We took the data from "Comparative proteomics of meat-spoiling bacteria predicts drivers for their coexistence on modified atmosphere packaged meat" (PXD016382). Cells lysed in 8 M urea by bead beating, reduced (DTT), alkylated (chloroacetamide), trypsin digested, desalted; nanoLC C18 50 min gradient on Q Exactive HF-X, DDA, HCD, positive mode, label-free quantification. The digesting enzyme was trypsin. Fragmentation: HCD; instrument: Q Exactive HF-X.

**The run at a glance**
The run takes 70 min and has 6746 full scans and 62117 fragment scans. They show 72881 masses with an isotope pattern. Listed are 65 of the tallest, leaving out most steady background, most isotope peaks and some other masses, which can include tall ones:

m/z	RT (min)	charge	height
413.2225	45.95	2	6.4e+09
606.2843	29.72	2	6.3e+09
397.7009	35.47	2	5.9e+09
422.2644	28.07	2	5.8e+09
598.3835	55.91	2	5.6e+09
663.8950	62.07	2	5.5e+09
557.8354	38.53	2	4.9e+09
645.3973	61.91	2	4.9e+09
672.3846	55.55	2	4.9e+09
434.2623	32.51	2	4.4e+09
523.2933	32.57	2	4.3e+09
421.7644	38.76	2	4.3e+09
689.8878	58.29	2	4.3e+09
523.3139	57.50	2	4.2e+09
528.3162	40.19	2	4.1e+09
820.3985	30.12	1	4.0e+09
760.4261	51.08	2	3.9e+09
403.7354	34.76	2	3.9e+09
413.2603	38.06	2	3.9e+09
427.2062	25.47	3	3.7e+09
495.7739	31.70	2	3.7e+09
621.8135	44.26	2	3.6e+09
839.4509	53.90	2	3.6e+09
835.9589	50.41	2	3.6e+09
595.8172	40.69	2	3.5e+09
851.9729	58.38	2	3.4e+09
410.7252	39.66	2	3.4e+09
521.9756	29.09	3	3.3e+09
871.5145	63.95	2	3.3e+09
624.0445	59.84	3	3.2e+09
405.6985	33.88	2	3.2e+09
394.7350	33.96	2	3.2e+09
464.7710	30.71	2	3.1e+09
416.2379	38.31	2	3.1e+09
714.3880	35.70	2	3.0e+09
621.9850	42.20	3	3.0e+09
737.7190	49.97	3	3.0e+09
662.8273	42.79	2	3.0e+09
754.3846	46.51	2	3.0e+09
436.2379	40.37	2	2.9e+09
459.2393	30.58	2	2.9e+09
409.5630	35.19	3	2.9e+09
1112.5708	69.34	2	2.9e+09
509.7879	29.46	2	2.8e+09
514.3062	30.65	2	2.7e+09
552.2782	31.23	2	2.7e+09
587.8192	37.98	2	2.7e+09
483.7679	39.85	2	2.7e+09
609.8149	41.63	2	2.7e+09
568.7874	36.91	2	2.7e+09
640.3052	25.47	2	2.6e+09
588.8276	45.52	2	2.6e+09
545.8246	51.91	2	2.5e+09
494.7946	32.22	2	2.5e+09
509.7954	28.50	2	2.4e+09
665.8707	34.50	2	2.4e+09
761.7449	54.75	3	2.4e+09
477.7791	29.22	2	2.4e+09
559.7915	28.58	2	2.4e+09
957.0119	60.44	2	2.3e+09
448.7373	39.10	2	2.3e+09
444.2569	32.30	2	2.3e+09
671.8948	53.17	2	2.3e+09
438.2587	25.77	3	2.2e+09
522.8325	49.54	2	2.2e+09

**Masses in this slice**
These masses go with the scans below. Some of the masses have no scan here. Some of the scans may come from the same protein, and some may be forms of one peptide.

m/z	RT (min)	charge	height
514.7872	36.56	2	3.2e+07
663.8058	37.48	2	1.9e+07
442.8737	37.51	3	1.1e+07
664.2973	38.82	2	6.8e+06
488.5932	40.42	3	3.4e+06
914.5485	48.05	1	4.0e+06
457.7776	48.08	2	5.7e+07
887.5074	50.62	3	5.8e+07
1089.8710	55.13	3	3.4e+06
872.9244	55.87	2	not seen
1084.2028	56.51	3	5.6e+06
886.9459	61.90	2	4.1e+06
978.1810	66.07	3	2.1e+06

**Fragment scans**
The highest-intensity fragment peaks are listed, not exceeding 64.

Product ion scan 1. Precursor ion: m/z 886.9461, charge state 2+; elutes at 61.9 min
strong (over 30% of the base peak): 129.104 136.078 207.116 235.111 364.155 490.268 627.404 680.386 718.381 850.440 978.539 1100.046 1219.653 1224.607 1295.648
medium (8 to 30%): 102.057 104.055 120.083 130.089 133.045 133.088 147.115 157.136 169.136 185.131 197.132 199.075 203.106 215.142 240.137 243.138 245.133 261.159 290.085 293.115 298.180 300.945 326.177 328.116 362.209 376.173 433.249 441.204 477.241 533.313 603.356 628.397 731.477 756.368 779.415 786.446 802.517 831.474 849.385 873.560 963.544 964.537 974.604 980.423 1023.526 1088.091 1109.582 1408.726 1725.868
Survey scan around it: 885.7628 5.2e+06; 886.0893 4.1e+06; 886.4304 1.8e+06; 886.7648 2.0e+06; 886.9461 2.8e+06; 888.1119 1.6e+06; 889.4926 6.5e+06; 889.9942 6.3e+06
Putative peptide: no confident match

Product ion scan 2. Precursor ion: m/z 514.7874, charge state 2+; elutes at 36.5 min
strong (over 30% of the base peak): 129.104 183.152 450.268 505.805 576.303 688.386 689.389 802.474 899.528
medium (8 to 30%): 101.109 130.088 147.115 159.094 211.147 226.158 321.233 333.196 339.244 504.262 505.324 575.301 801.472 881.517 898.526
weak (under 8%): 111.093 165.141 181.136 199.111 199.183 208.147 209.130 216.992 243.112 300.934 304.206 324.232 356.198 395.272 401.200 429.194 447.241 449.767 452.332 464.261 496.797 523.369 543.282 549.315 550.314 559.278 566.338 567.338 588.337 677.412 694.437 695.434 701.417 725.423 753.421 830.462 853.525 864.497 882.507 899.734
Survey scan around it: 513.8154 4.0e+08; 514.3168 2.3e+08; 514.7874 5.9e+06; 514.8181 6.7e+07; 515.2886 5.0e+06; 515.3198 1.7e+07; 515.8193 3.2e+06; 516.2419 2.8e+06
Putative peptide: TPELYHIR
Posterior probability: 0.90
Protein: Peptidyl-prolyl cis-trans isomerase (CKN69_07585, A0A5F0N0Q0)
Ion assignments:
199.111  b2
464.261  y7(2+)
588.337  y4
701.417  y5
830.462  y6
Further peaks fit a co-eluting peptide: KPIIAGNWK (2+, m/z 513.82): y1 147.115, b2 226.158, y2 333.196, b3 339.244, y3 447.241, b4 452.332, y4 504.262, b5 523.369, y5 575.301, y6 688.386, b7 694.437, y7 801.472, y8 898.526

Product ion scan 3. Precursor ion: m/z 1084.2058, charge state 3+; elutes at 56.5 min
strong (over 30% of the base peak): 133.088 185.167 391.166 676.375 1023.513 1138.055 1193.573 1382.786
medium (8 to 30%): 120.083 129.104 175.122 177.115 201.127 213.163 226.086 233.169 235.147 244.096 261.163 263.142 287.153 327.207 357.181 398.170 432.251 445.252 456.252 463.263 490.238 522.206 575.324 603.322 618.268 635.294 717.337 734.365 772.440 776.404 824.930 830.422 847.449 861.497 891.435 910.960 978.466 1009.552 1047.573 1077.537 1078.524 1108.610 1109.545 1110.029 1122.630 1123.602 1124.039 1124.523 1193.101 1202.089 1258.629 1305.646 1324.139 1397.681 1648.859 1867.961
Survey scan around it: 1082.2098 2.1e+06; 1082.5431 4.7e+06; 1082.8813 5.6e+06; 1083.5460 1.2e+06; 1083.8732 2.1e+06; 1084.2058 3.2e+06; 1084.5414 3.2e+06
Putative peptide: VINEFMIQGGDPQGN[Deamidated]GTGGESIWGKPFGVEK at M+1
Posterior probability: 0.90
Protein: Peptidyl-prolyl cis-trans isomerase (CKN69_07585, A0A5F0N0Q0)
Ion assignments:
120.083  immonium F
129.104  y1-H2O
185.167  a2
201.127  internal-SI
213.163  b2
226.086  internal-NE-H2O
244.096  internal-NE
327.207  b3
357.181  internal-INE
391.166  internal-NEF
398.170  internal-GDPQ
432.251  y4
456.252  b4
522.206  internal-NEFM
575.324  a5
603.322  b5
676.375  y6
717.337  b6-NH3
734.365  b6
824.930  y16(2+)
830.422  b7-NH3
847.449  b7
861.497  y8
910.960  y18(2+)
1023.513  y20(2+)
1047.573  y9
1109.545  y22(2+)
1138.055  y23(2+)
1193.573  y24-NH3(2+)
1202.089  y24(2+)
1258.629  y25(2+)
1324.139  y26(2+)
1397.681  y27(2+)
1648.859  y16

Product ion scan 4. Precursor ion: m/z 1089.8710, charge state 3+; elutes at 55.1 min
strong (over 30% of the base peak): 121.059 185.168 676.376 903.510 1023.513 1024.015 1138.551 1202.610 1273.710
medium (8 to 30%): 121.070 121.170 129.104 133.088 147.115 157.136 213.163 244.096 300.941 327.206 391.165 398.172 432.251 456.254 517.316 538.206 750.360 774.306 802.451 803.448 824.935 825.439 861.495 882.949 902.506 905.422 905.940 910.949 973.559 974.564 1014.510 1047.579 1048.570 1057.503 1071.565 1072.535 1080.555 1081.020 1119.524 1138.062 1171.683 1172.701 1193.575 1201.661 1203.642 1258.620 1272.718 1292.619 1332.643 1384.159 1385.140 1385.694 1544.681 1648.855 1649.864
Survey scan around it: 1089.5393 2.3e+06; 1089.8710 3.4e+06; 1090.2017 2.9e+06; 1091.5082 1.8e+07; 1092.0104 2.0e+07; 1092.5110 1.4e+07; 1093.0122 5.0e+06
Putative peptide: VINEFM[Oxidation]IQGGDPQGN[Deamidated]GTGGESIWGKPFGVEK at M+2
Posterior probability: 0.90
Protein: Peptidyl-prolyl cis-trans isomerase (CKN69_07585, A0A5F0N0Q0)
Ion assignments:
129.104  y1-H2O
147.115  y1
185.168  a2
213.163  b2
244.096  internal-GGE
327.206  b3
391.165  internal-NEF
398.172  internal-GDPQ
432.251  y4
456.254  b4
538.206  internal-NEFM[Oxidation]
676.376  y6
750.360  b6
824.935  y16(2+)
825.439  y16(2+)+i
861.495  y8
910.949  y18(2+)
1014.510  y20-H2O(2+)
1023.513  y20(2+)
1024.015  y20(2+)+i
1047.579  y9
1081.020  y21(2+)
1193.575  y24-NH3(2+)
1258.620  y25(2+)
1648.855  y16
1649.864  y16+i

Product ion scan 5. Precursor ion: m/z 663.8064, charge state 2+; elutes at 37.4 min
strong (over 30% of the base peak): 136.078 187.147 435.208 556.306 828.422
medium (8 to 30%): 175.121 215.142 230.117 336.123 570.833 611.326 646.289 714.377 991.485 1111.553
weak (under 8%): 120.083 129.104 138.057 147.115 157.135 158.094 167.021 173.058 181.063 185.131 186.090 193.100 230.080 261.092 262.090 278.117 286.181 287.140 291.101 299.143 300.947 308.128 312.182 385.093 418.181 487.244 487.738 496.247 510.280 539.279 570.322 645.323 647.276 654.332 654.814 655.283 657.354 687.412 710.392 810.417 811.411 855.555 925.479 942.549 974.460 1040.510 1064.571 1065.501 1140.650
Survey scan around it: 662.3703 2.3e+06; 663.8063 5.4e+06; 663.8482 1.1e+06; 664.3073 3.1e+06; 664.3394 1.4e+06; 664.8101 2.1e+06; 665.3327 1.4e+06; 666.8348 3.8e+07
Putative peptide: DGYYNGTPFHR
Posterior probability: 0.99
Protein: Peptidyl-prolyl cis-trans isomerase (CKN69_07585, A0A5F0N0Q0)
Ion assignments:
120.083  immonium F
136.078  immonium Y
158.094  y1-NH3
173.058  b2
175.121  y1
278.117  internal-YN
308.128  a3
312.182  y2
336.123  b3
487.244  y8-H2O(2+)
487.738  y8-NH3(2+)
496.247  y8(2+)
539.279  y4-NH3
556.306  y4
657.354  y5
714.377  y6
810.417  y7-H2O
828.422  y7
974.460  y8-NH3
991.485  y8

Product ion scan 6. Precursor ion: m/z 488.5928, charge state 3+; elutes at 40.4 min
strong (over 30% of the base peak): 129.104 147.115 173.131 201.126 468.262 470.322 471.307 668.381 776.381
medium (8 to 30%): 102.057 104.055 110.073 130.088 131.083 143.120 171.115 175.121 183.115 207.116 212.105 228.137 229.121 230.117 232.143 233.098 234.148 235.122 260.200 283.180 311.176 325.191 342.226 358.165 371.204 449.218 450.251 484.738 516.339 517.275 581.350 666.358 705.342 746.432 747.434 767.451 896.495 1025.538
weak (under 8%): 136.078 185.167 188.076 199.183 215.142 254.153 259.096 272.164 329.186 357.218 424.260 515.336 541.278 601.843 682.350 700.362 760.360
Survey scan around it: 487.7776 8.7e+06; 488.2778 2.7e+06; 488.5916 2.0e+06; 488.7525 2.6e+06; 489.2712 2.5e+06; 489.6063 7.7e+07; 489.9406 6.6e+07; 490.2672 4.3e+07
Putative peptide: MENEKIESLEIK at M+1
Posterior probability: 0.45
Protein: Antitoxin (CKN69_09015, A0A2R7ZVR0), if the peptide is right
Ion assignments:
104.055  immonium M
130.088  y1-NH3
147.115  y1
233.098  a2
260.200  y2
601.843  y10(2+)
666.358  y11(2+)

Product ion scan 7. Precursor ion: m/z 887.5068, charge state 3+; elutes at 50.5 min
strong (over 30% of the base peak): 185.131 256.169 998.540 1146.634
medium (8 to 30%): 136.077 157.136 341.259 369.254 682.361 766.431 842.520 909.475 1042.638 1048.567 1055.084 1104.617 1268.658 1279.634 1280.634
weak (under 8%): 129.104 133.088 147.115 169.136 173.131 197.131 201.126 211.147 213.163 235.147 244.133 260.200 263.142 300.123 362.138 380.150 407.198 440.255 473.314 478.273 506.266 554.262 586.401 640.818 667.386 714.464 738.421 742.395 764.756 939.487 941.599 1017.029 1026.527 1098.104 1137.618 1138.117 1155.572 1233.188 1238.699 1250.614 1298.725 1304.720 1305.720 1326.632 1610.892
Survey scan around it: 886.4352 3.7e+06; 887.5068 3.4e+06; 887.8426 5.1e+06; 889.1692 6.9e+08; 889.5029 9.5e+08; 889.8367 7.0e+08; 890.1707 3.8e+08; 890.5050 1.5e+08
Putative peptide: IAALPVGANDKPNEEVTVQQINVIK
Posterior probability: 0.99
Protein: Peptidyl-prolyl cis-trans isomerase (CKN69_07585, A0A5F0N0Q0)
Ion assignments:
129.104  y1-H2O
147.115  y1
157.136  a2
169.136  internal-PV-CO
173.131  internal-VT-CO
185.131  b2
197.131  internal-PV
201.126  internal-VT
211.147  internal-LP
213.163  internal-VI
244.133  internal-DK
256.169  b3
260.200  y2
341.259  y3-H2O
369.254  b4
473.314  y4
554.262  internal-PVGAND
586.401  y5
714.464  y6
842.520  y7
941.599  y8
1042.638  y9
1048.567  y19(2+)
1098.104  y20(2+)
1137.618  y21-H2O(2+)
1138.117  y21-NH3(2+)
1146.634  y21(2+)
1238.699  y23(2+)
1610.892  y14

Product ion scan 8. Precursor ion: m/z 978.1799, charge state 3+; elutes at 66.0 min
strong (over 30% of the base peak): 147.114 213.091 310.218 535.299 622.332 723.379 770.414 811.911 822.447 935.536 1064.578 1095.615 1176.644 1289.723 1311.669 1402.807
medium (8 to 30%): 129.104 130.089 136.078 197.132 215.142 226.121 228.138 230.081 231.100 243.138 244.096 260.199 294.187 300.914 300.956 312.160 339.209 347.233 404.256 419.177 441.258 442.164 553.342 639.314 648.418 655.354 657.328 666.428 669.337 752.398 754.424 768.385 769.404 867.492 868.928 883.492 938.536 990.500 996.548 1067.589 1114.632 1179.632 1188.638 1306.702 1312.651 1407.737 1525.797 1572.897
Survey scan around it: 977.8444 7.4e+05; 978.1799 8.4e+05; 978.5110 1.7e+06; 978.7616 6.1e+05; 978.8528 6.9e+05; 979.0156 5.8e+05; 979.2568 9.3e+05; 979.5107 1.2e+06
Putative peptide: LTLPQLSNEVADNETELEIVTSMGSIK at M+1
Posterior probability: 0.90
Next best: LTLPQLSNEVADN[Deamidated]ETELEIVTSMGSIK, 0.10
Either deamidation, or the instrument picked a heavier isotope.
Protein: Peptidyl-prolyl cis-trans isomerase (CKN69_07585, A0A5F0N0Q0)
Ion assignments (top candidate):
129.104  y1-H2O
130.089  y1-NH3
147.114  y1
197.132  b2-H2O
213.091  internal-ET-H2O
215.142  b2
226.121  internal-PQ
230.081  internal-DN
231.100  internal-ET
243.138  internal-EL
244.096  internal-NE
260.199  y2
310.218  b3-H2O
339.209  internal-LPQ
347.233  y3
404.256  y4
535.299  y5
553.342  b5
622.332  y6
648.418  b6-H2O
666.428  b6
723.379  y7
822.447  y8
867.492  b8
935.536  y9
996.548  b9
1064.578  y10
1095.615  b10
1306.702  y12
1407.737  y13

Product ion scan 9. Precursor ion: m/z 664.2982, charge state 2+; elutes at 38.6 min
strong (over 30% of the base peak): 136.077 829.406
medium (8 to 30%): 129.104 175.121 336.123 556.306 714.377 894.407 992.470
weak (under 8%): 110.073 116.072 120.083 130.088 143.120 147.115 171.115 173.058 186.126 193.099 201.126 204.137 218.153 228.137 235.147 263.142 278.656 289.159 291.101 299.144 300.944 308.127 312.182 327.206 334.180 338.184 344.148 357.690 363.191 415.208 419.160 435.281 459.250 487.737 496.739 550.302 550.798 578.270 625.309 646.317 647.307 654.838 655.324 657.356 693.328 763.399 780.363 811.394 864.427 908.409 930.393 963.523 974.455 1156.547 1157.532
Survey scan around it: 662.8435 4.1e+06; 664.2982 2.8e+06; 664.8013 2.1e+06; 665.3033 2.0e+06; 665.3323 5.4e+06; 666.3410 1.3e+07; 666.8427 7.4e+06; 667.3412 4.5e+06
Compared with scan 5, the neutral mass is about 0.98 Da heavier. The peaks in common include that scan's b2, b3, y1, y2, y4, y5 and y6. Shifted by that mass, divided by the ion's charge: scan 5's y7 to 829.406, y8 to 992.470, y8(2+) to 496.739.
Putative peptide: DGYYN[Deamidated]GTPFHR
Posterior probability: 0.99
Protein: Peptidyl-prolyl cis-trans isomerase (CKN69_07585, A0A5F0N0Q0)
Ion assignments:
110.073  immonium H
120.083  immonium F
136.077  immonium Y
173.058  b2
175.121  y1
308.127  a3
312.182  y2
336.123  b3
357.690  y6(2+)
415.208  y7(2+)
459.250  y3
487.737  y8-H2O(2+)
496.739  y8(2+)
556.306  y4
578.270  y9(2+)
657.356  y5
714.377  y6
811.394  y7-H2O
829.406  y7
974.455  y8-H2O
992.470  y8

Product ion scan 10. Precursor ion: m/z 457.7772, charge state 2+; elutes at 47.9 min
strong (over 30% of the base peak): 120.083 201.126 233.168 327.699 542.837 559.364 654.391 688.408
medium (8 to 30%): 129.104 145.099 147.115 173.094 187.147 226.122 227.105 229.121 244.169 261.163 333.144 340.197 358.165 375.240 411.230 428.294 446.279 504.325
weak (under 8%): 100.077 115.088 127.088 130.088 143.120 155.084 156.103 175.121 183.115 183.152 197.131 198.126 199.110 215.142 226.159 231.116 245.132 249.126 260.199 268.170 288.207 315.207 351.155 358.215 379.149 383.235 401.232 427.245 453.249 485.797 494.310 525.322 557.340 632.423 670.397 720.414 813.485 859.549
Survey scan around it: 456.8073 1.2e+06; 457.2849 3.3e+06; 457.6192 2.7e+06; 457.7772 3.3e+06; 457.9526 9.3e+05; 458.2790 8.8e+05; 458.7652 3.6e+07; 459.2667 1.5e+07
Putative peptide: LFPELAPK
Posterior probability: 0.99
Protein: Peptidyl-prolyl cis-trans isomerase (CKN69_07585, A0A5F0N0Q0)
Ion assignments:
120.083  immonium F
129.104  y1-H2O
130.088  y1-NH3
147.115  y1
226.159  y2-H2O
233.168  a2
244.169  y2
261.163  b2
315.207  y3
327.699  y6(2+)
358.215  b3
401.232  y7(2+)
411.230  internal-PELA
428.294  y4
557.340  y5
654.391  y6
Further peaks fit a co-eluting peptide: DIELASLR (2+, m/z 458.76): y1 175.121, b2 229.121, y2 288.207, b3 358.165, y3 375.240, y4 446.279, y5 559.364, y6 688.408

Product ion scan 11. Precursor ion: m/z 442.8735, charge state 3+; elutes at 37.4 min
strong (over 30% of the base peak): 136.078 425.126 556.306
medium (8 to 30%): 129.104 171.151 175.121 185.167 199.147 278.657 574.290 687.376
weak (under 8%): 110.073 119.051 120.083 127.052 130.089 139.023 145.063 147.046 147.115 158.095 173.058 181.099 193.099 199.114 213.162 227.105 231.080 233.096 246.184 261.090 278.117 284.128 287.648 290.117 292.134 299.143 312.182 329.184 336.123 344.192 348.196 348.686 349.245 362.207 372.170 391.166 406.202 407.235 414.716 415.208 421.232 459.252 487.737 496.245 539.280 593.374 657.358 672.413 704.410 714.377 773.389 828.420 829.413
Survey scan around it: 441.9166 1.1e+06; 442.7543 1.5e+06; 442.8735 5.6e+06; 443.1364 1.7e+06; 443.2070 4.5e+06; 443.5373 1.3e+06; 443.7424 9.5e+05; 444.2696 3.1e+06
Same neutral mass as scan 5, in a different charge state and at about the same time. The peaks in common include scan 5's b3, y1, y2, y4, y5, y6, y7 and y8(2+).
Putative peptide: DGYYNGTPFHR
Posterior probability: 0.99
Protein: Peptidyl-prolyl cis-trans isomerase (CKN69_07585, A0A5F0N0Q0)
Ion assignments:
110.073  immonium H
120.083  immonium F
136.078  immonium Y
145.063  a2
158.095  y1-NH3
173.058  b2
175.121  y1
278.117  internal-YN
278.657  y4(2+)
312.182  y2
329.184  y5(2+)
336.123  b3
348.686  y6-H2O(2+)
406.202  y7-NH3(2+)
414.716  y7(2+)
459.252  y3
487.737  y8-NH3(2+)
496.245  y8(2+)
539.280  y4-NH3
556.306  y4
657.358  y5
714.377  y6
828.420  y7

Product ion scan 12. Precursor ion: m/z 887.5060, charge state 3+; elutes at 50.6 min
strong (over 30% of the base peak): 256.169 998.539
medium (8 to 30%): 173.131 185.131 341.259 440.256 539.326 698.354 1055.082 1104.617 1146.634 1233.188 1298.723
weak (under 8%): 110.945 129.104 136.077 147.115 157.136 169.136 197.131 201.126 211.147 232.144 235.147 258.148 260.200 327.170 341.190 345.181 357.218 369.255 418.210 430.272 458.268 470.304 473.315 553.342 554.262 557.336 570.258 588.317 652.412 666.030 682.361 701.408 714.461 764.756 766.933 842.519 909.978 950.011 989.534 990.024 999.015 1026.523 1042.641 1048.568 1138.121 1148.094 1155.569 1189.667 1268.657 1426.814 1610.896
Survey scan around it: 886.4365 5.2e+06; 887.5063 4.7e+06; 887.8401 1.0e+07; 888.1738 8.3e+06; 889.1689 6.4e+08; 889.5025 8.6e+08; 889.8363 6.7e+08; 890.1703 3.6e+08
The same precursor as scan 7 and at about the same time. Recurring here: scan 7's y2, y4, y6, y7, y9, y14, y19(2+) and y21(2+).
Putative peptide: IAALPVGANDKPNEEVTVQQINVIK
Posterior probability: 0.90
Protein: Peptidyl-prolyl cis-trans isomerase (CKN69_07585, A0A5F0N0Q0)
Ion assignments:
129.104  y1-H2O
147.115  y1
157.136  a2
185.131  b2
256.169  b3
260.200  y2
341.259  y3-H2O
369.255  b4
473.315  y4
554.262  internal-PVGAND
714.461  y6
842.519  y7
1042.641  y9
1048.568  y19(2+)
1138.121  y21-NH3(2+)
1146.634  y21(2+)
1610.896  y14

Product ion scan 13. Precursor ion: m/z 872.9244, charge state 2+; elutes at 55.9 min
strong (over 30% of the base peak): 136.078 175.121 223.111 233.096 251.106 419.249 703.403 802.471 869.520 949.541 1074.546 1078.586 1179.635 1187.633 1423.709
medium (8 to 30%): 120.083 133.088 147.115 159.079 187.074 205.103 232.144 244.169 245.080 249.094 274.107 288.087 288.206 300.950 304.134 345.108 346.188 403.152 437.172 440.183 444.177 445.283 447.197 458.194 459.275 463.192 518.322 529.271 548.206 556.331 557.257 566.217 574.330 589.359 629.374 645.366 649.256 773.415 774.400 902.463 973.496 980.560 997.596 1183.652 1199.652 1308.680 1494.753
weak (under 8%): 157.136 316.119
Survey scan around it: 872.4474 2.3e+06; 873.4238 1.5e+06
Putative peptide: YSADETEFVNAVMIR
Posterior probability: 0.99
Protein: Antitoxin (CKN69_09015, A0A2R7ZVR0)
Ion assignments:
120.083  immonium F
136.078  immonium Y
159.079  internal-SA
175.121  y1
187.074  internal-AD
223.111  a2
233.096  b2-H2O
245.080  internal-DE
251.106  b2
274.107  internal-SAD
288.206  y2
304.134  b3-H2O
316.119  internal-ADE
403.152  internal-SADE
419.249  y3
437.172  b4
518.322  y4
548.206  b5-H2O
566.217  b5
589.359  y5
649.256  b6-H2O
703.403  y6
802.471  y7
949.541  y8
1078.586  y9
1179.635  y10
1308.680  y11
1423.709  y12
1494.753  y13
Further peaks fit a co-eluting peptide: TM[Oxidation]VDVWQPVVEAVQK (2+, m/z 872.96): y1 147.115, b2 249.094, y4 445.283, b4 463.192, y5 574.330, y8 869.520

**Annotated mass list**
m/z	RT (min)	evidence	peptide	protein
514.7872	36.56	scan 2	TPELYHIR	Peptidyl-prolyl cis-trans isomerase (A0A5F0N0Q0)
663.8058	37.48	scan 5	DGYYNGTPFHR	Peptidyl-prolyl cis-trans isomerase (A0A5F0N0Q0)
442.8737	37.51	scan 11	DGYYNGTPFHR	Peptidyl-prolyl cis-trans isomerase (A0A5F0N0Q0)
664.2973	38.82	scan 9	DGYYN[Deamidated]GTPFHR	Peptidyl-prolyl cis-trans isomerase (A0A5F0N0Q0)
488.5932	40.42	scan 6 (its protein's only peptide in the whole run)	MENEKIESLEIK at M+1 (only a guess)	Antitoxin (A0A2R7ZVR0), if the peptide is right (rests on one peptide)
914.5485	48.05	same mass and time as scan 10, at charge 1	LFPELAPK	Peptidyl-prolyl cis-trans isomerase (A0A5F0N0Q0)
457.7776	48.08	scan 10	LFPELAPK	Peptidyl-prolyl cis-trans isomerase (A0A5F0N0Q0)
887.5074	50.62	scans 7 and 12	IAALPVGANDKPNEEVTVQQINVIK	Peptidyl-prolyl cis-trans isomerase (A0A5F0N0Q0)
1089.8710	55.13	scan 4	VINEFM[Oxidation]IQGGDPQGN[Deamidated]GTGGESIWGKPFGVEK at M+2	Peptidyl-prolyl cis-trans isomerase (A0A5F0N0Q0)
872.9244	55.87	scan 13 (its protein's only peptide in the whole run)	YSADETEFVNAVMIR	Antitoxin (A0A2R7ZVR0) (rests on one peptide)
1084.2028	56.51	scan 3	VINEFMIQGGDPQGN[Deamidated]GTGGESIWGKPFGVEK at M+1	Peptidyl-prolyl cis-trans isomerase (A0A5F0N0Q0)
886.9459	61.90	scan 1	unknown	-
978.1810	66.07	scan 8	LTLPQLSNEVADNETELEIVTSMGSIK at M+1	Peptidyl-prolyl cis-trans isomerase (A0A5F0N0Q0)

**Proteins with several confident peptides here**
- Scans 2, 3, 4, 5, 7, 8, 9, 10, 11 and 12: 6 peptides of Peptidyl-prolyl cis-trans isomerase (CKN69_07585, A0A5F0N0Q0). These scans cover residues 64-90, 93-100, 111-160 and 232-256 of its 259 residues.